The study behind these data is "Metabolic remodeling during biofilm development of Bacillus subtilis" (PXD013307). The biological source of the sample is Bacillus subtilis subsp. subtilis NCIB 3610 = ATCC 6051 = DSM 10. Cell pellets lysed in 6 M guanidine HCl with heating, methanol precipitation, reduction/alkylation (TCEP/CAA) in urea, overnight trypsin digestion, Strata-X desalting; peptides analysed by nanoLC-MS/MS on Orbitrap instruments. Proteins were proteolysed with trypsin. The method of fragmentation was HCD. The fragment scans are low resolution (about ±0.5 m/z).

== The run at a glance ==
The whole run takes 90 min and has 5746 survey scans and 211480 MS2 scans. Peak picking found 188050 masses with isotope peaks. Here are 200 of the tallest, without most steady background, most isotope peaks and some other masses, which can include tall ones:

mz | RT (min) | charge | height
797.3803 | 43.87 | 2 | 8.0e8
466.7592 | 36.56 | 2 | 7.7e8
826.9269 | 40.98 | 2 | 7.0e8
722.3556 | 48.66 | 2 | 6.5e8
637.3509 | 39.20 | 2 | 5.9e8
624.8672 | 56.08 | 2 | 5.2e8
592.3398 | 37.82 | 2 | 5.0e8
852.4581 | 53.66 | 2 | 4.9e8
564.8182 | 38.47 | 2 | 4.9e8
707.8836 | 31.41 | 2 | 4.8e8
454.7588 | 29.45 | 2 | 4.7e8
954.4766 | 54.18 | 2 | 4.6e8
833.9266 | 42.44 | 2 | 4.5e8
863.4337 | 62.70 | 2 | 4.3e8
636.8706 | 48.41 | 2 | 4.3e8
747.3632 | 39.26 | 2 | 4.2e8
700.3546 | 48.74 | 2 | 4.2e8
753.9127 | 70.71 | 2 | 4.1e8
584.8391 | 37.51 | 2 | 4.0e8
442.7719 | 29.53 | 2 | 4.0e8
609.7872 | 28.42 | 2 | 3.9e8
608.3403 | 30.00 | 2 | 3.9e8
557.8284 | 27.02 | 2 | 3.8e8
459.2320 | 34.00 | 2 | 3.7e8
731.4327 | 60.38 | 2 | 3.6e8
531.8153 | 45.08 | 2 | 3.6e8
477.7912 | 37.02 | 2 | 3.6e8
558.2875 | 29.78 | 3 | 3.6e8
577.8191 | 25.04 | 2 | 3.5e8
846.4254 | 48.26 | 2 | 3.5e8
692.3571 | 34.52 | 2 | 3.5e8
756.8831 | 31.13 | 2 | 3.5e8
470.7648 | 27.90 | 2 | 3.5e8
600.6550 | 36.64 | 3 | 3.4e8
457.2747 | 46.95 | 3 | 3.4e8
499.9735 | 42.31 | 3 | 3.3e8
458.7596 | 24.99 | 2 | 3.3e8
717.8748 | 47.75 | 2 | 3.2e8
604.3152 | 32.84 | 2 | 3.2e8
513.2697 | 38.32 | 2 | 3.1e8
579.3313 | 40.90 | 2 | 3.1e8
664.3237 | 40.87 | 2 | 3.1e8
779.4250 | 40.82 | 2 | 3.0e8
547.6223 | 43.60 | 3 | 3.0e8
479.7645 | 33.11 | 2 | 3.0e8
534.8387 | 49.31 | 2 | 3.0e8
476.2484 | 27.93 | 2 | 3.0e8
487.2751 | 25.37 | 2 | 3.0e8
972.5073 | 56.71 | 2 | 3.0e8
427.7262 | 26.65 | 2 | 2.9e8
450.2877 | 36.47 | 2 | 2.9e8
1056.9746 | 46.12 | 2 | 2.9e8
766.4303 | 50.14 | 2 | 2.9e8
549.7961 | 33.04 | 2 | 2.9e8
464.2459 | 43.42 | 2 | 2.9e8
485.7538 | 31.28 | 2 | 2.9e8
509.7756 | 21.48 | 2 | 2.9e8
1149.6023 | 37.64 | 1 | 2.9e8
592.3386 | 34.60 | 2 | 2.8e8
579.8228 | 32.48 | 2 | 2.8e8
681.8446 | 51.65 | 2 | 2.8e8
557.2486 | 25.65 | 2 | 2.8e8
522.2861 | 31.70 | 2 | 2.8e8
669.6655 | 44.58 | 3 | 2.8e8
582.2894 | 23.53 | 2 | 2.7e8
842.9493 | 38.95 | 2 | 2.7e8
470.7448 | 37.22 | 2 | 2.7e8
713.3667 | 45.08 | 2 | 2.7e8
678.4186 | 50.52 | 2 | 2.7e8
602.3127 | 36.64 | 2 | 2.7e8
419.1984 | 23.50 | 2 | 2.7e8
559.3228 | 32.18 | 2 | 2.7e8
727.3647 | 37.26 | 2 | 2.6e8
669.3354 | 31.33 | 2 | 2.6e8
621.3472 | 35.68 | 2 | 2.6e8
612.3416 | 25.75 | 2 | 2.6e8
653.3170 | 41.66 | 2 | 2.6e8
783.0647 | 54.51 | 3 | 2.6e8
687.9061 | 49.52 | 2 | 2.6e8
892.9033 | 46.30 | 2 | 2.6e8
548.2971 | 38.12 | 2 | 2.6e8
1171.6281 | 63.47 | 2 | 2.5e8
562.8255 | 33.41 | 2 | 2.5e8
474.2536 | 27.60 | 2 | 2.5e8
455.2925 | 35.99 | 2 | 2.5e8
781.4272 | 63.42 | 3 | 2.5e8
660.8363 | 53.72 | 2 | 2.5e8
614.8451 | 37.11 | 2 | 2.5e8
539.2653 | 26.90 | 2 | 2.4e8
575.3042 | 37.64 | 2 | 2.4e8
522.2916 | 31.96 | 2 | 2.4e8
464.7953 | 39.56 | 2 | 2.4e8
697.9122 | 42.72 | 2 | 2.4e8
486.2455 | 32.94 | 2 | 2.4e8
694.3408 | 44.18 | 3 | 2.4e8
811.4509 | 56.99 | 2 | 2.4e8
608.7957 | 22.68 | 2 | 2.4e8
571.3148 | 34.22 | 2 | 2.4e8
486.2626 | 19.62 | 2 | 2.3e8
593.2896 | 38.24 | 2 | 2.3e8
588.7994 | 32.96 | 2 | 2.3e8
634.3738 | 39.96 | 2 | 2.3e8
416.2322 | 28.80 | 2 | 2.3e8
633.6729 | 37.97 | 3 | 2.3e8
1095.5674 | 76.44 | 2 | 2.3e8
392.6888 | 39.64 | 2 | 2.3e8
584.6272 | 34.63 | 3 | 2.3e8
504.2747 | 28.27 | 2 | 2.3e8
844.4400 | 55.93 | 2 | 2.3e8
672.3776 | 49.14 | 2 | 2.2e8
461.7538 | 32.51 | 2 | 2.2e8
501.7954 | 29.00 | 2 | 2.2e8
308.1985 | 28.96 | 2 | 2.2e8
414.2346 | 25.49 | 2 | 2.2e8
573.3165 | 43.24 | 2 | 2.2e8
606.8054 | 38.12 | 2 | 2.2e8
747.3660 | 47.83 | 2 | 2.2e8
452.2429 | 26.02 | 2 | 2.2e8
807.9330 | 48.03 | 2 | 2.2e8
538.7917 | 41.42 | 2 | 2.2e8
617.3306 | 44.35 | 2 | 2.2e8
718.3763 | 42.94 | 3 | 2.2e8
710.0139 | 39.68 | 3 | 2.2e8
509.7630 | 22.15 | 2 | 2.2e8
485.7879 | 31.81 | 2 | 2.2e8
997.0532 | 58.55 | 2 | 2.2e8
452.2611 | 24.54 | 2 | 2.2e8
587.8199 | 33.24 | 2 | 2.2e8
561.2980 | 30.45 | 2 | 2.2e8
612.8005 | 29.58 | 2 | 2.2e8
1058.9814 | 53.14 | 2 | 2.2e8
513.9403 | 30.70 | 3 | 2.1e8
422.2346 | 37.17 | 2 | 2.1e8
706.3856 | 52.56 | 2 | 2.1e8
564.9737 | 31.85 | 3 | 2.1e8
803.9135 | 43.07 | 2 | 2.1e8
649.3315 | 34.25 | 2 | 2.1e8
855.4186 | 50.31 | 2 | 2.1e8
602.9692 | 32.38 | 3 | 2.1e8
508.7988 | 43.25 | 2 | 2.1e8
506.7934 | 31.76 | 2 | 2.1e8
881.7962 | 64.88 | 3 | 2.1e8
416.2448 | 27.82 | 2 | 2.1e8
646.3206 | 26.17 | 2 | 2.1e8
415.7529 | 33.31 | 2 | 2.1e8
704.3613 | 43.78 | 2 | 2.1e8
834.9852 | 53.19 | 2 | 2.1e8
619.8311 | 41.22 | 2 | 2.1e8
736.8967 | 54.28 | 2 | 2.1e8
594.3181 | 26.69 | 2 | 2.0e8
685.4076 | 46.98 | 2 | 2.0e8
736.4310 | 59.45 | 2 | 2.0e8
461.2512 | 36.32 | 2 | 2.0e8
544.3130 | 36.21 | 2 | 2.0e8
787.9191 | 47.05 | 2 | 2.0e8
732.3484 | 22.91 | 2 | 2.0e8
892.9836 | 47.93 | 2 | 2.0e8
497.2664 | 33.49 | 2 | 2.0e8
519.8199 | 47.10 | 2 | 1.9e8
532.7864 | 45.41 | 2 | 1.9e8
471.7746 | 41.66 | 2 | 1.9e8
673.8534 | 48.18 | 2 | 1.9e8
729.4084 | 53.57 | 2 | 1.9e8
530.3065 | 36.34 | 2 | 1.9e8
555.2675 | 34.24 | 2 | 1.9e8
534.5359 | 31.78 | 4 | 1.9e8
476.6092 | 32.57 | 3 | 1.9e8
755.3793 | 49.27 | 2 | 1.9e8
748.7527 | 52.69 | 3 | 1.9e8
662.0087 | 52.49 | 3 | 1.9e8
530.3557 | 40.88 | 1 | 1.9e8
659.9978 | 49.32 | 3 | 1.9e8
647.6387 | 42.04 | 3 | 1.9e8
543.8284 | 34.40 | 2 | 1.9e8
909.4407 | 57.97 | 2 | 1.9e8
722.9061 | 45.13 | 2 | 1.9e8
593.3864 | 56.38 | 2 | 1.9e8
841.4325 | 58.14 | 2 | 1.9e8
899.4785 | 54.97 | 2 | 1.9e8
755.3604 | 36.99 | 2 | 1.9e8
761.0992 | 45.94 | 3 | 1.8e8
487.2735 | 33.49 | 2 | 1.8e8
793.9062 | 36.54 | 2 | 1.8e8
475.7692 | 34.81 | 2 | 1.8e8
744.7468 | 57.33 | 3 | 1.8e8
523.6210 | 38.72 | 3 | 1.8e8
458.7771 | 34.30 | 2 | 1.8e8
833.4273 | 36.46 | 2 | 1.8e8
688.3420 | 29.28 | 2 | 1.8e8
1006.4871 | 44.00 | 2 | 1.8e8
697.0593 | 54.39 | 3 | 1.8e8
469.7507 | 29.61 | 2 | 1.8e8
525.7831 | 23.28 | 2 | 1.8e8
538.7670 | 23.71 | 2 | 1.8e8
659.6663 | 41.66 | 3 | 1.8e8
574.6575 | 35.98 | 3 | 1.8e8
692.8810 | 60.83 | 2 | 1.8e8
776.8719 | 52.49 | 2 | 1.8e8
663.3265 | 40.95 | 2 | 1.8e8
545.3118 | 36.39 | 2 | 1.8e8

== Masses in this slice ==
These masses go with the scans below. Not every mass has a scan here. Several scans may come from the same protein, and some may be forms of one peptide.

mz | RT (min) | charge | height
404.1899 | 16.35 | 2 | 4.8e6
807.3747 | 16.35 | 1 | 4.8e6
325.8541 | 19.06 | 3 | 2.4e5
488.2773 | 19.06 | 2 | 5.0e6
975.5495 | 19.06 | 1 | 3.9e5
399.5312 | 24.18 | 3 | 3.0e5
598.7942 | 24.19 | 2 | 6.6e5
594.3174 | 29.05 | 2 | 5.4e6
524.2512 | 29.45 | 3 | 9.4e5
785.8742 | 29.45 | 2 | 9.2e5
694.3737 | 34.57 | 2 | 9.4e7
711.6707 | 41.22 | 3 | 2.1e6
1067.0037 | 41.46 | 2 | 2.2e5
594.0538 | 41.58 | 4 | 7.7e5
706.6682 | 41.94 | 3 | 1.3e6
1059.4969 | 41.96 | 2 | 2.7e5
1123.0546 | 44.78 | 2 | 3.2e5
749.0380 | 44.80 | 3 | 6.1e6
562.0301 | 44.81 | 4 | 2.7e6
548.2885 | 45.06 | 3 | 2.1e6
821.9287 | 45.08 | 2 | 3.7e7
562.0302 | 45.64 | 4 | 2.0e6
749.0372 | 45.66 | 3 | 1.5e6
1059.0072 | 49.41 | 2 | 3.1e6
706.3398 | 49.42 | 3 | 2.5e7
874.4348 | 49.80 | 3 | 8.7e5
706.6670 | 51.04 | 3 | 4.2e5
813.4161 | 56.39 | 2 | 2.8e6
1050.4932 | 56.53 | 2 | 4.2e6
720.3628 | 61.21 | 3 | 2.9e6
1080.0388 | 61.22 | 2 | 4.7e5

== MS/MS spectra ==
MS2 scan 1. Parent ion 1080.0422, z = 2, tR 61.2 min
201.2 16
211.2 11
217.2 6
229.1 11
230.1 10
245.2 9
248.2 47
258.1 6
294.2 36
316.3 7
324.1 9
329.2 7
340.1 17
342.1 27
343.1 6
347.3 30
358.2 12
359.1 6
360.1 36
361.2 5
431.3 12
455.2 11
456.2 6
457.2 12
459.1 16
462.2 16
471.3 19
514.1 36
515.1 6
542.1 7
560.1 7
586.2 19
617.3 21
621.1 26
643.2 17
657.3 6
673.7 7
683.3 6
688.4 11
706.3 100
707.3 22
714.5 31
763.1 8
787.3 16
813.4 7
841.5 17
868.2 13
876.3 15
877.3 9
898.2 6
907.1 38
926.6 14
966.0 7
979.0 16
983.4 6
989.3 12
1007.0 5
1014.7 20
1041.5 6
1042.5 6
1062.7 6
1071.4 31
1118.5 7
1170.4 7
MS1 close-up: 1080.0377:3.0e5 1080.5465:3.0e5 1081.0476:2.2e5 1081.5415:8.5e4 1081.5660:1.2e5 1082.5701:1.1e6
Fragment annotation:
- y2 +FK, 294.2
- y3 +Y, 457.2
- y4 +G, 514.1
- y5 +E, 643.2
- y7 +VA, 813.4
- y8 +I, 926.6
- y9 +D, 1041.5
- y10 +E, 1170.4
- y10^2, 586.2
- y17^2, 979.0
- b3 +SDR, 359.1
- b5 +FD, 621.1
- b8 +AAI, 876.3
- b9 +I, 989.3
- b10 +E, 1118.5
- b11^2 +D, 617.3
- b12^2 +I, 673.7
- b18^2, 1007.0
- b3-NH3, 342.1
- prec-H2O^2, 1071.4
- y4 iso1, 515.1
- b8 iso1, 877.3
Suggested sequence: SDRFDAAIIEDIVAEGYFK
Conf.: confident, 99%
Other contenders: none

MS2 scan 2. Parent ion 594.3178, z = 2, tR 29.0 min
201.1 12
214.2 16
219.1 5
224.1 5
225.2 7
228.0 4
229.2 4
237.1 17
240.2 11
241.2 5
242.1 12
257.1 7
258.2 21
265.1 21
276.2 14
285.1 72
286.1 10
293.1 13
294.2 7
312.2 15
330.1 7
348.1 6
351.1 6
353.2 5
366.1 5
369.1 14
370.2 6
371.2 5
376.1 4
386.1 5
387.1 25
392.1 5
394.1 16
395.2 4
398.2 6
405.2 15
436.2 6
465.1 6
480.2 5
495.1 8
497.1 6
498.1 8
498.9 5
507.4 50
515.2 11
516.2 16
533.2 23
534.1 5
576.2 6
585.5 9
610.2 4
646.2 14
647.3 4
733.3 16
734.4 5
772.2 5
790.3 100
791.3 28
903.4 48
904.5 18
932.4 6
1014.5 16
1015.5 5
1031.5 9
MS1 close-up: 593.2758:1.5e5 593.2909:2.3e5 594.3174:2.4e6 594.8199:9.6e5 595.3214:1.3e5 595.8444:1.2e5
Fragment annotation:
- y2 +EK, 276.2
- y3 +E, 405.2
- y4 +Q, 533.2
- y5 +I, 646.2
- y6 +S, 733.3
- y7 +G, 790.3
- y8 +L, 903.4
- y9 +Q, 1031.5
- b3 +GVQ, 285.1
- b4 +L, 398.2
- y2-H2O, 258.2
- y3-H2O, 387.1
- y4-H2O, 515.2
- y9-NH3, 1014.5
- y9-H2O^2, 507.4
- a3, 257.1
- y9^2 or y4-NH3, 516.2
- prec-H2O^2, 585.5
- y4 iso1, 534.1
- y5 iso1, 647.3
- y6 iso1, 734.4
- y7 iso1, 791.3
- y8 iso1, 904.5
- y9-NH3 iso1, 1015.5
Suggested sequence: GVQLGSIQEEK
Conf.: confident, 99%
Other contenders: none

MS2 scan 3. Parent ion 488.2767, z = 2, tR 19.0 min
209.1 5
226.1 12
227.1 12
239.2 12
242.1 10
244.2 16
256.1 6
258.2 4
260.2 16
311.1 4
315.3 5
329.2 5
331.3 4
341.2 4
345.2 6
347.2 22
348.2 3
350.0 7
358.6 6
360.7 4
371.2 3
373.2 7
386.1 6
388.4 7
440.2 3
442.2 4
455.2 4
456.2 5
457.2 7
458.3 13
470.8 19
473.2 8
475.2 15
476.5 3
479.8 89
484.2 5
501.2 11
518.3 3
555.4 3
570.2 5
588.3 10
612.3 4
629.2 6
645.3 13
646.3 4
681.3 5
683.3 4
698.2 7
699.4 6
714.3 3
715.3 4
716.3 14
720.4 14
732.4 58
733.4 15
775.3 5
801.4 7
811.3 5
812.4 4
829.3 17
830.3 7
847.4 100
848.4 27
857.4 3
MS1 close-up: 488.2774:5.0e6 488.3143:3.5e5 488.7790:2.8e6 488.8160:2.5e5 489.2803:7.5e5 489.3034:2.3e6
Fragment annotation:
- y2 +LK, 260.2
- y3 +S, 347.2
- y4 +Q, 475.2
- y5 +I, 588.3
- y6 +G, 645.3
- y7 +S, 732.4
- y8 +D, 847.4
- b2 +KD, 244.2
- b5 +SGI, 501.2
- b6 +Q, 629.2
- b7 +S, 716.3
- y2-H2O, 242.1
- y3-H2O, 329.2
- y4-H2O, 457.2
- y4-NH3, 458.3
- y7-H2O, 714.3
- y7-NH3, 715.3
- b2-H2O, 226.1
- b2-NH3, 227.1
- b4-NH3, 371.2
- b5-NH3, 484.2
- b6-NH3, 612.3
- b7-H2O, 698.2
- b8-H2O, 811.3
- a5, 473.2
- a8, 801.4
- prec-H2O^2, 479.8
- y6 iso1, 646.3
- y7 iso1, 733.4
- y8 iso1, 848.4
Suggested sequence: KDSGIQSLK
Conf.: confident, 99%
Other contenders: none

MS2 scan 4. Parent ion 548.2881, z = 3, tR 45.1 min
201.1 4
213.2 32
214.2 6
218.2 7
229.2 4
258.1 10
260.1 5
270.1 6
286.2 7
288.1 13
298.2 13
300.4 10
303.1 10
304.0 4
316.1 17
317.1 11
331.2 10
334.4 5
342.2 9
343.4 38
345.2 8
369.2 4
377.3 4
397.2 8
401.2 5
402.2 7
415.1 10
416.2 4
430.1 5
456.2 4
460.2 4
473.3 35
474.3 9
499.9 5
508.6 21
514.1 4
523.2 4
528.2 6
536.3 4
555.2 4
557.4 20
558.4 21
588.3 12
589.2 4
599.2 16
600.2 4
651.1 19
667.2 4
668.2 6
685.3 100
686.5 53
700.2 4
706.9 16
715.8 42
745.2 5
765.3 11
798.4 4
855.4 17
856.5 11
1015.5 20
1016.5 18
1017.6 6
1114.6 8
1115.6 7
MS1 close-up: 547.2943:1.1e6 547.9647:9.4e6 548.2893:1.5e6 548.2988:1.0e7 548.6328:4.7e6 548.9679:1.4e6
Fragment annotation:
- y3 +PER, 401.2
- y3^2, 201.1
- y5 +PT, 599.2
- y5^2, 300.4
- y12^2, 651.1
- b3 +QVD, 343.4
- b4 +L, 456.2
- b5 +V, 555.2
- y2-H2O, 286.2
- y5 iso1, 600.2
Suggested sequence: QVDLVLSGMTPTPER
Conf.: probable, 90%
Other contenders: none

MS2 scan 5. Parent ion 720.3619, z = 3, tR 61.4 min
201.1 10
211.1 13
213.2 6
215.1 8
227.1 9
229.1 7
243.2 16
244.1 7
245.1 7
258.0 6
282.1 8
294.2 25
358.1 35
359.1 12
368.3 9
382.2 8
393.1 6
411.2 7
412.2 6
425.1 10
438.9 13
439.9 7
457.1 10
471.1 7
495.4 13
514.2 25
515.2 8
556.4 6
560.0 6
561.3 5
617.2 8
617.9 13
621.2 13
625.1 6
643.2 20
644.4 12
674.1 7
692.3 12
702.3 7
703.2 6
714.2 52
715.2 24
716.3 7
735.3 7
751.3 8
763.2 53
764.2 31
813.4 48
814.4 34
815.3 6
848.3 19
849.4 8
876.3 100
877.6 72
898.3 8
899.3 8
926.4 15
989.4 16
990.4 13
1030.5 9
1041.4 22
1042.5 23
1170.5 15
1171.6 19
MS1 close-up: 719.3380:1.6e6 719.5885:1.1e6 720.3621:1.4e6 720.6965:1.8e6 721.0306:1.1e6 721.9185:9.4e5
Same neutral mass as scan 1, in a different charge state and at about the same time. Shared peaks include that scan's y2, y3, y4, y5, y7, y8, y9 and y10.
Fragment annotation:
- y2 +FK, 294.2
- y3 +Y, 457.1
- y3^2, 229.1
- y4 +G, 514.2
- y5 +E, 643.2
- y6 +A, 714.2
- y6^2, 358.1
- y7 +V, 813.4
- y8 +I, 926.4
- y9 +D, 1041.4
- y10 +E, 1170.5
- b5, 621.2
- b6 +A, 692.3
- b7 +A, 763.2
- b7^2, 382.2
- b8 +I, 876.3
- b8^2, 438.9
- b9 +I, 989.4
- b9^2, 495.4
- b10^2 +E, 560.0
- b11^2 +D, 617.2
- y5-H2O, 625.1
- a7, 735.3
- a8, 848.3
- y4 iso1, 515.2
- y6 iso1, 715.2
- b7 iso1, 764.2
- b9 iso1, 990.4
Suggested sequence: SDRFDAAIIEDIVAEGYFK
Conf.: confident, 99%
Other contenders: none

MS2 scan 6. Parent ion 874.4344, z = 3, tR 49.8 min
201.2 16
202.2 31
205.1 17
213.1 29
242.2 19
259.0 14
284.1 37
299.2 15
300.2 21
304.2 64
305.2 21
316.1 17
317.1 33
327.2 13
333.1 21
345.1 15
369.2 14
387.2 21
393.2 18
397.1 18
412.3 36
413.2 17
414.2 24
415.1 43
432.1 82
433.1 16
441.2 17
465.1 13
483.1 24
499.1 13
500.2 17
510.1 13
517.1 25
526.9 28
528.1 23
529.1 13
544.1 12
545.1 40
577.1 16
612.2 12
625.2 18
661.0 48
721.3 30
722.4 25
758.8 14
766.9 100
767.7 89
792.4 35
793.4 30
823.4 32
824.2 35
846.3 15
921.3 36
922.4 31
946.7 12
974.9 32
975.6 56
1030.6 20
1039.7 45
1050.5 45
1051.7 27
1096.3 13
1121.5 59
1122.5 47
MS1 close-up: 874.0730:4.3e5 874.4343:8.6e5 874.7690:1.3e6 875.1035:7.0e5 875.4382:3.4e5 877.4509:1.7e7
Fragment annotation:
- y3 +AFR, 393.2
- y5 +AI, 577.1
- y7 +GS, 721.3
- y8 +A, 792.4
- y9 +E, 921.3
- y10 +E, 1050.5
- y11 +A, 1121.5
- y12^2 +K, 625.2
- y13^2 +A, 661.0
- y15^2 +PD, 766.9
- y16^2 +I, 823.4
- y18^2 +FV, 946.7
- y19^2 +G, 974.9
- b2 +SN, 202.2
- b3 +D, 317.1
- b4 +D, 432.1
- b5 +L, 545.1
- y2-H2O, 304.2
- b4 iso1, 433.1
- y10 iso1, 1051.7
- y11 iso1, 1122.5
Suggested sequence: SNDDLQGFVIPDAKAEEAGSAIAFR
Conf.: confident, 99%
Other contenders: none

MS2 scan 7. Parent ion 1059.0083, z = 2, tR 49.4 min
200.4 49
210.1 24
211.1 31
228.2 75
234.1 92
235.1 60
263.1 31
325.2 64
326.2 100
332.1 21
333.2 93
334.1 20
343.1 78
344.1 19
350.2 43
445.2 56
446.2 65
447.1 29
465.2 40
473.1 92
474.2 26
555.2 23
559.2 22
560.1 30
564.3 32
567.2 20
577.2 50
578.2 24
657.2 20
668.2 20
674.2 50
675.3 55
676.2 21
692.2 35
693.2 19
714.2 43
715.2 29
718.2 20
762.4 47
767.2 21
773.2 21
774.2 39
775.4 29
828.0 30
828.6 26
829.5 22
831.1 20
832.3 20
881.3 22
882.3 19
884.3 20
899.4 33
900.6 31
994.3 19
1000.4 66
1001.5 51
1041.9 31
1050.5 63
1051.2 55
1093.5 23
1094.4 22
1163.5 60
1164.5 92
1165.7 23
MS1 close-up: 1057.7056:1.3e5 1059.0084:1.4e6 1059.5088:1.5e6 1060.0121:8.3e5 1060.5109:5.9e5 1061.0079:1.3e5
Fragment annotation:
- y2 +SK, 234.1
- y3 +V, 333.2
- y4 +I, 446.2
- y8, 899.4
- y9 +T, 1000.4
- y10 +Y, 1163.5
- b2 +QV, 228.2
- b3 +D, 343.1
- b6 +FSD, 692.2
- b2-H2O, 210.1
- b3-H2O, 325.2
- b4-NH3, 473.1
- b5-H2O, 559.2
- b5-NH3, 560.1
- b6-H2O, 674.2
- b7-H2O, 773.2
- y5 or b5, 577.2
- b4-NH3 iso1, 474.2
- b6 iso1, 693.2
- y9 iso1, 1001.5
Suggested sequence: QVDFSDVYYTANHMIVSK
Conf.: confident, 99%
Other contenders: none

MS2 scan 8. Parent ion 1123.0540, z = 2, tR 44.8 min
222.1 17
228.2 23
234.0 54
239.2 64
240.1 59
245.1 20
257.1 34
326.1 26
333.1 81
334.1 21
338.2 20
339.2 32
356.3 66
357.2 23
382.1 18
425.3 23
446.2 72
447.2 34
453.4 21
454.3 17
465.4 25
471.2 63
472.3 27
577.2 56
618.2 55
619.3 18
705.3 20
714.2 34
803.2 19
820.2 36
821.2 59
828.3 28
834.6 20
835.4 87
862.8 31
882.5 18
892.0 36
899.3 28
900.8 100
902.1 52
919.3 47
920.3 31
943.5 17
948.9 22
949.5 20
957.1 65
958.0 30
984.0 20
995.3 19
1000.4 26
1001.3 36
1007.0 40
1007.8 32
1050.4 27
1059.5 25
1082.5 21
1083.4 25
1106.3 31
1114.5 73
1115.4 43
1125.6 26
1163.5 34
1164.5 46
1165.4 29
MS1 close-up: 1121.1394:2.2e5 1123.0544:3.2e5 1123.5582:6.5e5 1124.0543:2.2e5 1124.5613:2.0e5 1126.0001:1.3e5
Against scan 7, the neutral mass is about 128.09 Da heavier. The peaks in common include scan 7's y2, y3, y4, y8, y9 and y10. Shifted by that mass: that scan's b2 to 356.3 (b3 here), b3 to 471.2 (b4 here), b6 to 820.2 (b7 here).
Fragment annotation:
- y2 +SK, 234.0
- y3 +V, 333.1
- y4 +I, 446.2
- y5 +M, 577.2
- y6 +H, 714.2
- y7 +N, 828.3
- y8 +A, 899.3
- y9 +T, 1000.4
- y10 +Y, 1163.5
- b2 +KQ, 257.1
- b3 +V, 356.3
- b4 +D, 471.2
- b5 +F, 618.2
- b6 +S, 705.3
- b7 +D, 820.2
- b8 +V, 919.3
- b9 +Y, 1082.5
- b3-H2O, 338.2
- b7-NH3, 803.2
- b3 iso1, 357.2
- b4 iso1, 472.3
- b5 iso1, 619.3
- b8 iso1, 920.3
Suggested sequence: KQVDFSDVYYTANHMIVSK
Conf.: confident, 99%
Other contenders: none

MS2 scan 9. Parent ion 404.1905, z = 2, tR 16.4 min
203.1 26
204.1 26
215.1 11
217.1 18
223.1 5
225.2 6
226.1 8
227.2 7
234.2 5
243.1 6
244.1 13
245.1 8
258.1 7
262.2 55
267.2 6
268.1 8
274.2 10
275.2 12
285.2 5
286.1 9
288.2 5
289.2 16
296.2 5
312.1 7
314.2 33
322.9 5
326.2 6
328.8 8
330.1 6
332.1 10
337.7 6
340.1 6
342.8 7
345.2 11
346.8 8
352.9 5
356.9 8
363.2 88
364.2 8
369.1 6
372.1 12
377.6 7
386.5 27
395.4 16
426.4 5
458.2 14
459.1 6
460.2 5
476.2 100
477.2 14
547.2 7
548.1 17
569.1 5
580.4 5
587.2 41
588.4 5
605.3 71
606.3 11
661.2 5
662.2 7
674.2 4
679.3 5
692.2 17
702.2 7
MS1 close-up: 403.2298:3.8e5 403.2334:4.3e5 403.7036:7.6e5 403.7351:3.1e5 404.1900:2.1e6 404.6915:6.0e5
Fragment annotation:
- y2 +DK, 262.2
- y3 +T, 363.2
- y4 +L, 476.2
- y5 +E, 605.3
- y6 +S, 692.2
- b2 +DS, 203.1
- b3 +E, 332.1
- b6 +LTD, 661.2
- y2-H2O, 244.1
- y4-H2O, 458.2
- b3-H2O, 314.2
- prec-H2O^2, 395.4
- y3 iso1, 364.2
- y4-H2O iso1, 459.1
- y4 iso1, 477.2
- y5 iso1, 606.3
Suggested sequence: DSELTDK
Conf.: confident, 99%
Other contenders: none

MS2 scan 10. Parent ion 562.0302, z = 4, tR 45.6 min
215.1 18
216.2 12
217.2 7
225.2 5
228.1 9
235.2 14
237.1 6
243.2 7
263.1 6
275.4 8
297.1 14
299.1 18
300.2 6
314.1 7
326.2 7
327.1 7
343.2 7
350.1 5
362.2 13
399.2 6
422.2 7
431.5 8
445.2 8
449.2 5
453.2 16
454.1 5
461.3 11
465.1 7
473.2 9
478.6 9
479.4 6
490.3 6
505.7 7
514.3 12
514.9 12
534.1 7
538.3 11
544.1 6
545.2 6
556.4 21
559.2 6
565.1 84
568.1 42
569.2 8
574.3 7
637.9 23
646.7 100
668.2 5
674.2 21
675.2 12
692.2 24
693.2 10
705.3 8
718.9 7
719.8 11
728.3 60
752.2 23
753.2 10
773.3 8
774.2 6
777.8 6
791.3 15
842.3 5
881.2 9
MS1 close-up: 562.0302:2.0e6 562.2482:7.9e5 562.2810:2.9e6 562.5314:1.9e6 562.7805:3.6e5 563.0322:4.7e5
Against scan 7, this peptide measures about 128.09 Da heavier. The peaks in common include that scan's b2, b3 and b6. Moved by the same mass: that scan's y2 to 362.2 (y3 here), y3 to 461.3 (y4 here), y4 to 574.3 (y5 here).
Fragment annotation:
- y3 +SKK, 362.2
- y4 +V, 461.3
- y5 +I, 574.3
- y6 +M, 705.3
- y7 +H, 842.3
- y9^2 +AN, 514.3
- y10^2 +T, 565.1
- y11^2 +Y, 646.7
- y12^2 +Y, 728.3
- b2 +QV, 228.1
- b3 +D, 343.2
- b4 +F, 490.3
- b6 +SD, 692.2
- b7 +V, 791.3
- b3-NH3, 326.2
- b4-NH3, 473.2
- b6-H2O, 674.2
- b7-H2O, 773.3
- b6 iso1, 693.2
Suggested sequence: QVDFSDVYYTANHMIVSKK
Conf.: confident, 99%
Other contenders: none

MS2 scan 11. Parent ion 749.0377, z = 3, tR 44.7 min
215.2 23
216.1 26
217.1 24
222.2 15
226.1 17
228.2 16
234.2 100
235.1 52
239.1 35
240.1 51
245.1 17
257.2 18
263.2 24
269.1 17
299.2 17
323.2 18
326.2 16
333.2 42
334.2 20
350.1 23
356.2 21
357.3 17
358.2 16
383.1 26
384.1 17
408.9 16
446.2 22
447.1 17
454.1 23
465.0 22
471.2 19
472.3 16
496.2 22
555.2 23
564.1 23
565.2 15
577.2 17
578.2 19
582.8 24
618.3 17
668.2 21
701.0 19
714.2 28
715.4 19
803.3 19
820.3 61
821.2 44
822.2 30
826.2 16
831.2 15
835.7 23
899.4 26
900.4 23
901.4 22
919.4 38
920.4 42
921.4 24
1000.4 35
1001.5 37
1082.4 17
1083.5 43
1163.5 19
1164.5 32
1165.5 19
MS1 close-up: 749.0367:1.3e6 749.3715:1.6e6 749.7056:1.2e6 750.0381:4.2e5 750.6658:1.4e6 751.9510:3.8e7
The same neutral mass as scan 8, in a different charge state and at about the same time. Shared peaks include scan 8's y2, y3, y4, y5, y6, y8, y9 and y10.
Fragment annotation:
- y2 +SK, 234.2
- y3 +V, 333.2
- y4 +I, 446.2
- y5 +M, 577.2
- y6 +H, 714.2
- y8 +AN, 899.4
- y9 +T, 1000.4
- y10 +Y, 1163.5
- b2 +KQ, 257.2
- b3 +V, 356.2
- b4 +D, 471.2
- b5 +F, 618.3
- b7 +SD, 820.3
- b8 +V, 919.4
- b9 +Y, 1082.4
- y2-H2O, 216.1
- b2-H2O, 239.1
- b2-NH3, 240.1
- b7-NH3, 803.3
Suggested sequence: KQVDFSDVYYTANHMIVSK
Conf.: confident, 99%
Other contenders: none

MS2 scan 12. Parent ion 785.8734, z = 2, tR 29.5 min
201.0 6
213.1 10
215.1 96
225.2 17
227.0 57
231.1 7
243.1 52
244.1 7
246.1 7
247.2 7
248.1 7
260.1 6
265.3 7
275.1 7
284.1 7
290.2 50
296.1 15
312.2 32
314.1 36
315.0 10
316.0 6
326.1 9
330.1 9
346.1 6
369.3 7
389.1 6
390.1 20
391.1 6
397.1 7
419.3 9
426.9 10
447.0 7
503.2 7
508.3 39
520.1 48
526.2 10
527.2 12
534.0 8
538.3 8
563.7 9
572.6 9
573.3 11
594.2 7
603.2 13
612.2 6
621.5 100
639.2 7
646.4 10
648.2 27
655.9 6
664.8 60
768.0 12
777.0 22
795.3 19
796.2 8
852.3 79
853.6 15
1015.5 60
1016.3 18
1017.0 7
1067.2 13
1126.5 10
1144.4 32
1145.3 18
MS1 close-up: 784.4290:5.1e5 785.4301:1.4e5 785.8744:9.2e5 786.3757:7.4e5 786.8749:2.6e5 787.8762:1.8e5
Fragment annotation:
- y2 +DR, 290.2
- y3 +E, 419.3
- y4 +T, 520.1
- y5 +K, 648.2
- y6 +F, 795.3
- y7 +G, 852.3
- y8 +Y, 1015.5
- y8^2, 508.3
- y9 +E, 1144.4
- y9^2, 572.6
- y10^2 +P, 621.5
- y11^2 +S, 664.8
- b2 +EL, 243.1
- b3 +S, 330.1
- b9^2, 526.2
- y4-NH3, 503.2
- y9-H2O, 1126.5
- b2-H2O, 225.2
- b3-H2O, 312.2
- b5-H2O, 538.3
- a2, 215.1
- y7^2 or b4, 426.9
- prec-H2O^2, 777.0
- y6 iso1, 796.2
- y8 iso1, 1016.3
- y9 iso1, 1145.3
Suggested sequence: ELSPEYGFKTEDR
Conf.: confident, 99%
Other contenders: none

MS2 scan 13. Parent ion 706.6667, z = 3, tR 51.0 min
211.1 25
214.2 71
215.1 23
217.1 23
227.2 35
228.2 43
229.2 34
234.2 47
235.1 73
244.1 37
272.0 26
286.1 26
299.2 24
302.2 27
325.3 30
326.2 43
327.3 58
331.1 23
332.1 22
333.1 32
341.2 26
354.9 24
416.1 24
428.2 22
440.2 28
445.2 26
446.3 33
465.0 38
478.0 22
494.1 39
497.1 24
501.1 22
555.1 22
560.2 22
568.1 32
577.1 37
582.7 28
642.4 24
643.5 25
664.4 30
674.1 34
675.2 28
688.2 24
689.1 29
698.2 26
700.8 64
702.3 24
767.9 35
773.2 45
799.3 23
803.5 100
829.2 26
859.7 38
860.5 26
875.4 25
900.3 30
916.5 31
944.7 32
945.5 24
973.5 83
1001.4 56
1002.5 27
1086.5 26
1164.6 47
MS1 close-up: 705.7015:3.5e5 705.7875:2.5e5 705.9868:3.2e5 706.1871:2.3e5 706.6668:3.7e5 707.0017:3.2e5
Relative to scan 7, the neutral mass is about 0.98 Da heavier. The peaks in common include scan 7's b2, y2, y3 and y4.
Fragment annotation:
- y2 +SK, 234.2
- y3 +V, 333.1
- y4 +I, 446.3
- y7 +N[Deamidated]HM, 829.2
- y8 +A, 900.3
- y9 +T, 1001.4
- y9^2, 501.1
- y10 +Y, 1164.6
- y10^2, 582.7
- y11^2 +Y, 664.4
- b2 +QV, 228.2
- y2-NH3, 217.1
- y4-H2O, 428.2
- b2-NH3, 211.1
- b5-NH3 or y5-NH3, 560.2
- b5 or y5, 577.1
- prec-H2O^3, 700.8
- y9 iso1, 1002.5
Suggested sequence: QVDFSDVYYTAN[Deamidated]HMIVSK
Conf.: likely, 80%
Other contenders: something else - unlikely, 20%

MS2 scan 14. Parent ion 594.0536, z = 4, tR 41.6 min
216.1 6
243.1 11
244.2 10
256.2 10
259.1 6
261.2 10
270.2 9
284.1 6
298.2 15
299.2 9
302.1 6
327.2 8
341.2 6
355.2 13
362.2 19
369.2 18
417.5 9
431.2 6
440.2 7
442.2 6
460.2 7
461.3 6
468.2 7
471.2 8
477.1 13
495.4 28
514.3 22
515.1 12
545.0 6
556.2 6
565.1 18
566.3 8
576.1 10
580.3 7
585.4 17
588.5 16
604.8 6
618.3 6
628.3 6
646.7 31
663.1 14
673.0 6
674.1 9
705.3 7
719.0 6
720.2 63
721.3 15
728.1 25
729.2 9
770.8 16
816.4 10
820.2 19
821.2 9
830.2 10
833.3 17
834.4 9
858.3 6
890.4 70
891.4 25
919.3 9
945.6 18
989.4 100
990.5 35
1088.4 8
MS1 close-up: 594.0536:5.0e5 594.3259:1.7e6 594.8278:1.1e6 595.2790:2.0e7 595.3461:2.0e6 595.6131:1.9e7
Compared with scan 8, the neutral mass is about 128.09 Da heavier. The peaks in common include that scan's b4, b5, b7 and b8. Shifted by that mass: that scan's y2 to 362.2 (y3 here).
Fragment annotation:
- y3 +SKK, 362.2
- y9^2, 514.3
- y10^2 +T, 565.1
- y11^2 +Y, 646.7
- y12^2 +Y, 728.1
- b4, 471.2
- b5 +F, 618.3
- b7 +SD, 820.2
- b8 +V, 919.3
- b8^2, 460.2
- b11^2 +YYT, 674.1
- y12-H2O^2, 719.0
- b7 iso1, 821.2
Suggested sequence: KQVDFSDVYYTANHMIVSKK
Conf.: confident, 99%
Other contenders: none

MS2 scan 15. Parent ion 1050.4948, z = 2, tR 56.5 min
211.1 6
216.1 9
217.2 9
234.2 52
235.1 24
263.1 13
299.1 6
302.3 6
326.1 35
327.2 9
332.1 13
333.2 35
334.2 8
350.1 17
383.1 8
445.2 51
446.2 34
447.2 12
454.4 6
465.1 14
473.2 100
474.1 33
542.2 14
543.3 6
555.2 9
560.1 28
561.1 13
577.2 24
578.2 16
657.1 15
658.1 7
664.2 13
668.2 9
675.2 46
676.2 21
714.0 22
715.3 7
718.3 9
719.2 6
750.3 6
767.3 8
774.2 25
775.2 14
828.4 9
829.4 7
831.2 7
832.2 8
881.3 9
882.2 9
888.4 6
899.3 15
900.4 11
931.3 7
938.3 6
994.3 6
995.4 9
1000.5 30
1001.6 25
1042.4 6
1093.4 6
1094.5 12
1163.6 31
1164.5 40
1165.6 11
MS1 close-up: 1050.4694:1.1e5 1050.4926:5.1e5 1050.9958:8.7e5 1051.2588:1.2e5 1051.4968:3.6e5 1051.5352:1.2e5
Against scan 7, this peptide measures about 17.03 Da lighter. Recurring here: scan 7's y2, y3, y8, y9 and y10. Moved by the same mass: scan 7's b2 to 211.1, b3 to 326.1, b6 to 675.2.
Fragment annotation:
- y2 +SK, 234.2
- y3 +V, 333.2
- y5 +MI, 577.2
- y7 +NH, 828.4
- y8 +A, 899.3
- y9 +T, 1000.5
- y10 +Y, 1163.6
- b2 +[Gln->pyro-Glu]-QV, 211.1
- b3 +D, 326.1
- b4 +F, 473.2
- b5 +S, 560.1
- b6 +D, 675.2
- b7 +V, 774.2
- y2-H2O, 216.1
- b5-H2O, 542.2
- b6-H2O, 657.1
- a4, 445.2
- b4 iso1, 474.1
- b5 iso1, 561.1
- b6 iso1, 676.2
- b7 iso1, 775.2
- y8 iso1, 900.4
Suggested sequence: [Gln->pyro-Glu]-QVDFSDVYYTANHMIVSK
Conf.: confident, 99%
Other contenders: none

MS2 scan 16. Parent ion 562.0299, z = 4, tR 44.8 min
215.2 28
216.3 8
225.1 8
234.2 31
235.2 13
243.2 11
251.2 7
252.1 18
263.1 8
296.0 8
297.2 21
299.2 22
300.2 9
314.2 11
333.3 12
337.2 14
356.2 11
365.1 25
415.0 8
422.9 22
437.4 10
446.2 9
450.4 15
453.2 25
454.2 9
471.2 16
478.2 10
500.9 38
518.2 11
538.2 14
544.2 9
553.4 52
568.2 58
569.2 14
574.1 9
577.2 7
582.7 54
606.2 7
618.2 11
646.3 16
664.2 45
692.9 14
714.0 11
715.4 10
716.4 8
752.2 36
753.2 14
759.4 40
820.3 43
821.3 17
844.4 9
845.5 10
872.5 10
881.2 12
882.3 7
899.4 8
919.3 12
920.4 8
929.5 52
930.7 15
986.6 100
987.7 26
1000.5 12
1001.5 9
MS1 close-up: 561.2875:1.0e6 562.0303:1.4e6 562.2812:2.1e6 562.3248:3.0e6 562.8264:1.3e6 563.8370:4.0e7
The same neutral mass as scan 11, at another charge and at about the same time. Shared peaks include scan 11's b7, b8, y2, y3, y4, y5, y8 and y9.
Fragment annotation:
- y2 +SK, 234.2
- y3 +V, 333.3
- y4 +I, 446.2
- y5 +M, 577.2
- y8 +ANH, 899.4
- y8^2, 450.4
- y9 +T, 1000.5
- y9^2, 500.9
- y10^2 +Y, 582.7
- y11^2 +Y, 664.2
- b3 +KQV, 356.2
- b4 +D, 471.2
- b5 +F, 618.2
- b7 +SD, 820.3
- b8 +V, 919.3
- b4-H2O, 453.2
- b4-H2O iso1, 454.2
- b7 iso1, 821.3
- b8 iso1, 920.4
- y9 iso1, 1001.5
Suggested sequence: KQVDFSDVYYTANHMIVSK
Conf.: confident, 99%
Other contenders: none

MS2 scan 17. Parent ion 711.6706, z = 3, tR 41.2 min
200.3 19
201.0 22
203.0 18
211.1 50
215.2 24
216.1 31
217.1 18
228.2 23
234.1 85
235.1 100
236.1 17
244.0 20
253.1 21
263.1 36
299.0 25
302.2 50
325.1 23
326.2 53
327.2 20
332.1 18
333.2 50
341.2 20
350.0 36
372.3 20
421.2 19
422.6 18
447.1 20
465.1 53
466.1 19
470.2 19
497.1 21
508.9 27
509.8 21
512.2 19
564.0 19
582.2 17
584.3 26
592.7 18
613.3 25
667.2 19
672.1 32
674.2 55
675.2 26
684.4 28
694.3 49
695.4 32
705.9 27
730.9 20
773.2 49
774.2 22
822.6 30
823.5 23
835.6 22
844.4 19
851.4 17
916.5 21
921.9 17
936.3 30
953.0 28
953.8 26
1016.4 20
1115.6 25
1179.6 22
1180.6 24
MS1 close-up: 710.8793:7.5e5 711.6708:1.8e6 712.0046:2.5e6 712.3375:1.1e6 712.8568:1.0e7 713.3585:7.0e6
Against scan 7, the neutral mass is about 15.99 Da heavier. The peaks in common include that scan's b2, y2 and y3. Moved by the same mass: that scan's y9 to 1016.4, y10 to 1179.6.
Fragment annotation:
- y2 +SK, 234.1
- y3 +V, 333.2
- y9, 1016.4
- y9^2, 508.9
- y10 +Y, 1179.6
- y11^2 +Y, 672.1
- y14^2 +SDV, 822.6
- b2 +QV, 228.2
- b2-NH3, 211.1
- b3-H2O, 325.1
- b6-H2O, 674.2
- b7-H2O, 773.2
- y7 or b14^2, 844.4
- prec-H2O^3, 705.9
- b6-H2O iso1, 675.2
- b7-H2O iso1, 774.2
Suggested sequence: QVDFSDVYYTANHM[Oxidation]IVSK
Conf.: probable, 90%
Other contenders: none

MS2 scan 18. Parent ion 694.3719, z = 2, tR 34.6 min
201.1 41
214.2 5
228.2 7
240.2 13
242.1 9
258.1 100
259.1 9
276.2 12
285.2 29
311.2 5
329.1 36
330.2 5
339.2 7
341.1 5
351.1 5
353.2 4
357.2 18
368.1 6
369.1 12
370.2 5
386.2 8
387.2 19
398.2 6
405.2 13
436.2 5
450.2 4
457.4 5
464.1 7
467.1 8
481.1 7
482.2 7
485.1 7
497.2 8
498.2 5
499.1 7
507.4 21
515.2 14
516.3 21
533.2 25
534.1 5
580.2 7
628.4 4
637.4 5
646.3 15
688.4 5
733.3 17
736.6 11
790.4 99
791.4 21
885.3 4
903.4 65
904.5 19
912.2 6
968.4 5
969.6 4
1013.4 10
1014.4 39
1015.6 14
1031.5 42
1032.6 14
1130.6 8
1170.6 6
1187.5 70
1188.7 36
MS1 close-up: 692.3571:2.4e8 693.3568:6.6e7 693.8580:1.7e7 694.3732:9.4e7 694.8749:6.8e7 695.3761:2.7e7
Compared with scan 2, the neutral mass is about 200.11 Da heavier. The peaks in common include scan 2's y2, y3, y4, y5, y6, y7, y8 and y9. Shifted by that mass: that scan's b3 to 485.1 (b5 here).
Fragment annotation:
- y2 +EK, 276.2
- y3 +E, 405.2
- y4 +Q, 533.2
- y5 +I, 646.3
- y6 +S, 733.3
- y7 +G, 790.4
- y8 +L, 903.4
- y9 +Q, 1031.5
- y9^2, 516.3
- y10 +V, 1130.6
- y11 +G, 1187.5
- b2 +TV, 201.1
- b3 +G, 258.1
- b4 +V, 357.2
- b5 +Q, 485.1
- y3-H2O, 387.2
- y4-H2O, 515.2
- y8-H2O, 885.3
- y9-H2O^2, 507.4
- y11-NH3, 1170.6
- b3-H2O, 240.2
- b4-H2O, 339.2
- b5-H2O, 467.1
- b6-H2O, 580.2
- b7-H2O, 637.4
- a4, 329.1
- a5, 457.4
- y4 iso1, 534.1
- y7 iso1, 791.4
- y8 iso1, 904.5
- y9 iso1, 1032.6
- y11 iso1, 1188.7
Suggested sequence: TVGVQLGSIQEEK
Conf.: probable, 90%
Other contenders: none

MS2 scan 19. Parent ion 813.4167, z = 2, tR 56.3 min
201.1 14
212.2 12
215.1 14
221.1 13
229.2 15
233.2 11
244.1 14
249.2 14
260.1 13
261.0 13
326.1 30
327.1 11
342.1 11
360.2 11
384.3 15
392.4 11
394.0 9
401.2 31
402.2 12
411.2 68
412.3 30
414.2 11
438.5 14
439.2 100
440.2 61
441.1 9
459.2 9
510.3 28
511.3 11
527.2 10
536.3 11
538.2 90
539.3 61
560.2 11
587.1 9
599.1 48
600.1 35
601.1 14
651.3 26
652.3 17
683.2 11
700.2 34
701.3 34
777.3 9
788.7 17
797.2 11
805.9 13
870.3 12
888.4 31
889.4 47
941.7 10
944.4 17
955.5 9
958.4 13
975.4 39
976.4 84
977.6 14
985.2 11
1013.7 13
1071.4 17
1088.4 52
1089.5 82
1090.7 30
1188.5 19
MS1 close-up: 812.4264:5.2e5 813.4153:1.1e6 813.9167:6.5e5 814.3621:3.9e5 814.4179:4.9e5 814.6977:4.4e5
Compared with scan 4, this peptide measures about 17.02 Da lighter. Recurring here: scan 4's y3 and y5. Shifted by that mass: that scan's b3 to 326.1, b4 to 439.2, b5 to 538.2.
Fragment annotation:
- y3 +PER, 401.2
- y5 +PT, 599.1
- y6 +T, 700.2
- y8 +GM, 888.4
- y9 +S, 975.4
- y10 +L, 1088.4
- b3 +[Gln->pyro-Glu]-QVD, 326.1
- b4 +L, 439.2
- b5 +V, 538.2
- b6 +L, 651.3
- y8-H2O, 870.3
- y9-NH3, 958.4
- y10-NH3, 1071.4
- b8-H2O, 777.3
- a4, 411.2
- a5, 510.3
Suggested sequence: [Gln->pyro-Glu]-QVDLVLSGMTPTPER
Conf.: confident, 99%
Other contenders: none

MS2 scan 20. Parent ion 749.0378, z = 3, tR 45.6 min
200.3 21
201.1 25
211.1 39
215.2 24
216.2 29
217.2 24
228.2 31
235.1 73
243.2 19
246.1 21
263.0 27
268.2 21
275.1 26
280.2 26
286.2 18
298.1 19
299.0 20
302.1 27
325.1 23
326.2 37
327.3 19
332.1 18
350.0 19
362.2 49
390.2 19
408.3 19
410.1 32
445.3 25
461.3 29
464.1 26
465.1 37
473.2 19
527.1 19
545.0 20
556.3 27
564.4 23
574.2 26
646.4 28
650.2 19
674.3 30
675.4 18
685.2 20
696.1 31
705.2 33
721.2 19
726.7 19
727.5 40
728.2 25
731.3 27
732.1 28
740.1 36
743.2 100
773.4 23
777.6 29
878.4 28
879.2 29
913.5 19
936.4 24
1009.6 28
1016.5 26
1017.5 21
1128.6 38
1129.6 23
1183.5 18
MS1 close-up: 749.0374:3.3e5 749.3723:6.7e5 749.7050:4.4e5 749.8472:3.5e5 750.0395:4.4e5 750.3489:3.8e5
The same neutral mass as scan 10, in a different charge state and at about the same time. The peaks in common include scan 10's b2, y3, y4, y6, y11^2 and y12^2.
Fragment annotation:
- y2 +KK, 275.1
- y3 +S, 362.2
- y4 +V, 461.3
- y6 +MI, 705.2
- y10, 1128.6
- y11^2 +Y, 646.4
- y12^2 +Y, 728.2
- y13^2 +V, 777.6
- y15^2 +SD, 878.4
- y17^2 +DF, 1009.6
- b2 +QV, 228.2
- b2-NH3, 211.1
- b3-H2O, 325.1
- b4-NH3, 473.2
- b6-H2O, 674.3
- b7-H2O, 773.4
- b8-H2O, 936.4
- prec-H2O^3, 743.2
- y10 iso1, 1129.6
Suggested sequence: QVDFSDVYYTANHMIVSKK
Conf.: confident, 99%
Other contenders: none

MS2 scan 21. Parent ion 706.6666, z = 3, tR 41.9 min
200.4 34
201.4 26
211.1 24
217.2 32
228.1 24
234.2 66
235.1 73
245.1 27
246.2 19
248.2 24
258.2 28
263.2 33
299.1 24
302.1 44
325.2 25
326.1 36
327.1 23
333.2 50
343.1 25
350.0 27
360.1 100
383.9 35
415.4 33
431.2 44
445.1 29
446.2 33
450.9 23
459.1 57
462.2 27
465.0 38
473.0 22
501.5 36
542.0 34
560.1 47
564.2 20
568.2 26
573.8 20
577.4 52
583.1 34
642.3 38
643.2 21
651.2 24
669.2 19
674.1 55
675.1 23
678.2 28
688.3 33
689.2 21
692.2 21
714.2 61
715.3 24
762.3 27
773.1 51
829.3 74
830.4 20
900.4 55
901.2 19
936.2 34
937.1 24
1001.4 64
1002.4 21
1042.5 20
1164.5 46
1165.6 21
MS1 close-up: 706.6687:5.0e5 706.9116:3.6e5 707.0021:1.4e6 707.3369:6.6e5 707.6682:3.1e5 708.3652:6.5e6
Relative to scan 7, this peptide measures about 0.98 Da heavier. Shared peaks include scan 7's b2, b3, b6, y2, y3 and y4.
Fragment annotation:
- y2 +SK, 234.2
- y3 +V, 333.2
- y4 +I, 446.2
- y5 +M, 577.4
- y7 +N[Deamidated]H, 829.3
- y8 +A, 900.4
- y8^2, 450.9
- y9 +T, 1001.4
- y9^2, 501.5
- y10 +Y, 1164.5
- y10^2, 583.1
- b2 +QV, 228.1
- b3 +D, 343.1
- b6 +FSD, 692.2
- y10-H2O^2, 573.8
- b2-NH3, 211.1
- b3-H2O, 325.2
- a4, 462.2
- y6 or y12^2, 714.2
- b13-H2O^2 or y13-H2O^2, 762.3
- y7 iso1, 830.4
- y8 iso1, 901.2
- y9 iso1, 1002.4
- y10 iso1, 1165.6
Suggested sequence: QVDFSDVYYTAN[Deamidated]HMIVSK
Conf.: probable, 90%
Other contenders: none

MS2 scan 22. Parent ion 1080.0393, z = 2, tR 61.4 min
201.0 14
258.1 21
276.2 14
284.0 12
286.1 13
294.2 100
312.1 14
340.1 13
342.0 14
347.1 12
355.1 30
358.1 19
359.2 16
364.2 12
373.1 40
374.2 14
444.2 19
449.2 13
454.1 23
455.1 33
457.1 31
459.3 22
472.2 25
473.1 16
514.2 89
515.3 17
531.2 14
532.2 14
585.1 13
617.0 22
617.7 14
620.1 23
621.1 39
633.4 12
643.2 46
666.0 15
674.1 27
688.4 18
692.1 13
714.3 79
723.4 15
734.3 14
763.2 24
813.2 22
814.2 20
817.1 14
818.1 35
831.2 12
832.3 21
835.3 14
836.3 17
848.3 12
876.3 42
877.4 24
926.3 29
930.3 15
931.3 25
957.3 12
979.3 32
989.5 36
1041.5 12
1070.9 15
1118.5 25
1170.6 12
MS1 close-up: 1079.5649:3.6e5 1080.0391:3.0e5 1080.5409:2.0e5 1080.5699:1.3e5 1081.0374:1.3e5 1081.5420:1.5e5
Same neutral mass as scan 5, in a different charge state and at about the same time. Shared peaks include scan 5's y3, y4, y5, y6, y7, y8, y9 and y10.
Fragment annotation:
- y2 +FK, 294.2
- y3 +Y, 457.1
- y4 +G, 514.2
- y5 +E, 643.2
- y6 +A, 714.3
- y7 +V, 813.2
- y8 +I, 926.3
- y9 +D, 1041.5
- y10 +E, 1170.6
- y13^2 +AII, 734.3
- y17^2, 979.3
- b5, 621.1
- b6 +A, 692.1
- b7 +A, 763.2
- b8 +I, 876.3
- b9 +I, 989.5
- b10 +E, 1118.5
- b3-NH3, 342.0
- b6-H2O, 674.1
- a8, 848.3
- prec-H2O^2, 1070.9
- y4 iso1, 515.3
- b8 iso1, 877.4
Suggested sequence: SDRFDAAIIEDIVAEGYFK
Conf.: confident, 99%
Other contenders: none

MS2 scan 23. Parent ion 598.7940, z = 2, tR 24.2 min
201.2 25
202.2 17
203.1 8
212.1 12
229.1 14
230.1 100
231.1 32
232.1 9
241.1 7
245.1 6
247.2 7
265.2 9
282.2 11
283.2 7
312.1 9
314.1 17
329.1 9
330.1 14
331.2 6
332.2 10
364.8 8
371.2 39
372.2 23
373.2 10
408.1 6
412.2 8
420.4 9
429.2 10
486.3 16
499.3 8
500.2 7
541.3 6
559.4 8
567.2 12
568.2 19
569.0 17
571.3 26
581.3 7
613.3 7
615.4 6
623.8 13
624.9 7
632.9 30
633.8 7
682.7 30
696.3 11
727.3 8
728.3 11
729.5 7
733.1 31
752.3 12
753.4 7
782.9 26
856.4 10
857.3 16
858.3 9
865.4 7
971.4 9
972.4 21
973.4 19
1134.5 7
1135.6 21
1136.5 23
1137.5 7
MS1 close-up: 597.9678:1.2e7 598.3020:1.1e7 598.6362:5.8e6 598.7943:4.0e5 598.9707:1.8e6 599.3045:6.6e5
Compared with scan 9, the neutral mass is about 389.21 Da heavier. Recurring here: that scan's b3. Shifted by that mass: scan 9's y3 to 752.3 (y6 here), y4 to 865.4 (y7 here).
Fragment annotation:
- y3 +FNK, 408.1
- y6 +TDK, 752.3
- y7 +L, 865.4
- y9^2 +SE, 541.3
- b3 +DSE, 332.2
- b3-H2O, 314.1
- y6 iso1, 753.4
Suggested sequence: DSELTDKFNK
Conf.: probable, 90%
Other contenders: none

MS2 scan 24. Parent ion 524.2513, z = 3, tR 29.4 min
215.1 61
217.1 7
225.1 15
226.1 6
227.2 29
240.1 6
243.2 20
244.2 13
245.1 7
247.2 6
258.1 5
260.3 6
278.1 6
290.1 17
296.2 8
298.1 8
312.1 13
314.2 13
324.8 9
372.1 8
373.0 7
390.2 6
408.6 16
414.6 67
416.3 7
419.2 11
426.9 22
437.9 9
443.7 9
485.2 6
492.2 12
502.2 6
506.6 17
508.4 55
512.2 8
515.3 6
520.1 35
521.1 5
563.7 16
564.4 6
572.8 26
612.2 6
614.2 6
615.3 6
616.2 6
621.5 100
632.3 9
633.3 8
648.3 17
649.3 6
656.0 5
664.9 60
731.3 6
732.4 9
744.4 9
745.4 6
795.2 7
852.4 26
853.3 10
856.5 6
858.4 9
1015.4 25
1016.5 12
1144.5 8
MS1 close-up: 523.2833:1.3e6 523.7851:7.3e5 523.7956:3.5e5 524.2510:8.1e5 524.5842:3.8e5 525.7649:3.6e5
The same neutral mass as scan 12, in a different charge state and at about the same time. The peaks in common include that scan's y6, y7, y8, y8^2, y9, y9^2, y10^2 and y11^2.
Fragment annotation:
- y2 +DR, 290.1
- y3 +E, 419.2
- y4 +T, 520.1
- y5 +K, 648.3
- y5^2, 324.8
- y6 +F, 795.2
- y7 +G, 852.4
- y7^2, 426.9
- y8 +Y, 1015.4
- y8^2, 508.4
- y9 +E, 1144.5
- y9^2, 572.8
- y10^2 +P, 621.5
- y10^3, 414.6
- y11^2 +S, 664.9
- y11^3, 443.7
- b2 +EL, 243.2
- y4-H2O, 502.2
- y9-H2O^2, 563.7
- b2-H2O, 225.1
- b3-H2O, 312.1
- b11-H2O^2, 632.3
- a2, 215.1
- y4 iso1, 521.1
- y5 iso1, 649.3
- y7 iso1, 853.3
- y8 iso1, 1016.5
Suggested sequence: ELSPEYGFKTEDR
Conf.: confident, 99%
Other contenders: none

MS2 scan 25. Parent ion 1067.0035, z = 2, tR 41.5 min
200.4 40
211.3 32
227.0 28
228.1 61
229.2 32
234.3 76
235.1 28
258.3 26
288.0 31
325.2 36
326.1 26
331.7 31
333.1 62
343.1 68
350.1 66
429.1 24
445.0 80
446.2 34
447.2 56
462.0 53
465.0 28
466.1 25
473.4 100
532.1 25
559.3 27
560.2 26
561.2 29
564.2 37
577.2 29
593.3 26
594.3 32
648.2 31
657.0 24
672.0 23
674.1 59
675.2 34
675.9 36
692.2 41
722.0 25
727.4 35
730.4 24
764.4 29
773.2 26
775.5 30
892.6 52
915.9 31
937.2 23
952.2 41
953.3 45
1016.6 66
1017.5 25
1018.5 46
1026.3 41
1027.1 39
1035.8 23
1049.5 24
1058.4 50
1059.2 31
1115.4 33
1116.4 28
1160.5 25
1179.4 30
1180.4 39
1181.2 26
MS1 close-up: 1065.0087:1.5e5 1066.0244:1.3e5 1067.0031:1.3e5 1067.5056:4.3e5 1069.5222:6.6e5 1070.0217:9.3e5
The same neutral mass as scan 17, in a different charge state and at about the same time. The peaks in common include that scan's b2, y2, y3, y9, y10 and y11^2.
Fragment annotation:
- y2 +SK, 234.3
- y3 +V, 333.1
- y5 +M[Oxidation]I, 593.3
- y6 +H, 730.4
- y9 +TAN, 1016.6
- y10 +Y, 1179.4
- y11^2 +Y, 672.0
- y16^2, 953.3
- b2 +QV, 228.1
- b3 +D, 343.1
- b5 +FS, 577.2
- b6 +D, 692.2
- y4-NH3, 429.1
- b3-H2O, 325.2
- b5-H2O, 559.3
- b7-H2O, 773.2
- b8-NH3, 937.2
- prec-H2O^2, 1058.4
- y9 iso1, 1017.5
Suggested sequence: QVDFSDVYYTANHM[Oxidation]IVSK
Conf.: confident, 99%
Other contenders: none

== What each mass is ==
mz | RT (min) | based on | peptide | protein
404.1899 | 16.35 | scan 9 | DSELTDK | artP
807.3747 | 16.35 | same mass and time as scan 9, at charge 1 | DSELTDK | artP
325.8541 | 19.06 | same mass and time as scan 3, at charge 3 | KDSGIQSLK | artP
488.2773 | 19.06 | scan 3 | KDSGIQSLK | artP
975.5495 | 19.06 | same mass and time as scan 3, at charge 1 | KDSGIQSLK | artP
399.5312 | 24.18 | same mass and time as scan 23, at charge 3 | DSELTDKFNK | artP
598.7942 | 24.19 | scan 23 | DSELTDKFNK | artP
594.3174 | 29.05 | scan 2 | GVQLGSIQEEK | artP
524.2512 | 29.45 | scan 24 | ELSPEYGFKTEDR | artP
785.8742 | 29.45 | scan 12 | ELSPEYGFKTEDR | artP
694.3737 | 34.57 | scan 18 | TVGVQLGSIQEEK | artP
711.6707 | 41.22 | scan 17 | QVDFSDVYYTANHM[Oxidation]IVSK | artP
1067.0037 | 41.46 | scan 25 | QVDFSDVYYTANHM[Oxidation]IVSK | artP
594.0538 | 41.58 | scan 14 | KQVDFSDVYYTANHMIVSKK | artP
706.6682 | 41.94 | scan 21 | QVDFSDVYYTAN[Deamidated]HMIVSK | artP
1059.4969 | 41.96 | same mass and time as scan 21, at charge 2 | QVDFSDVYYTAN[Deamidated]HMIVSK | artP
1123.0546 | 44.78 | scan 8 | KQVDFSDVYYTANHMIVSK | artP
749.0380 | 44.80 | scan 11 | KQVDFSDVYYTANHMIVSK | artP
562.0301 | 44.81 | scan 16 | KQVDFSDVYYTANHMIVSK | artP
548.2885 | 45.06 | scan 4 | QVDLVLSGMTPTPER | artP
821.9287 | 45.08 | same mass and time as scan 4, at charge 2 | QVDLVLSGMTPTPER | artP
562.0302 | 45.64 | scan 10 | QVDFSDVYYTANHMIVSKK | artP
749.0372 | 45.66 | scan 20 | QVDFSDVYYTANHMIVSKK | artP
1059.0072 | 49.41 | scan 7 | QVDFSDVYYTANHMIVSK | artP
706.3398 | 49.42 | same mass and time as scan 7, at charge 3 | QVDFSDVYYTANHMIVSK | artP
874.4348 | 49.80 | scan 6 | SNDDLQGFVIPDAKAEEAGSAIAFR | artP
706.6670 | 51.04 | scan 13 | QVDFSDVYYTAN[Deamidated]HMIVSK (uncertain) | artP, if the peptide is right
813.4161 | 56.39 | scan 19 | [Gln->pyro-Glu]-QVDLVLSGMTPTPER | artP
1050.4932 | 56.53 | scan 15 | [Gln->pyro-Glu]-QVDFSDVYYTANHMIVSK | artP
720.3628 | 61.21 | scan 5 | SDRFDAAIIEDIVAEGYFK | artP
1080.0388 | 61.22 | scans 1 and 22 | SDRFDAAIIEDIVAEGYFK | artP

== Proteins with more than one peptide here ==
- Scans 1, 2, 3, 4, 5, 6, 7, 8, 9, 10, 11, 12, 14, 15, 16, 17, 18, 19, 20, 21, 22, 23, 24 and 25: 13 peptides of Arginine-binding extracellular protein ArtP (artP, P54535). These scans cover residues 90-104, 106-133, 139-151, 154-166, 178-221 and 223-232 of its 255 residues. Scan 13 may belong here too.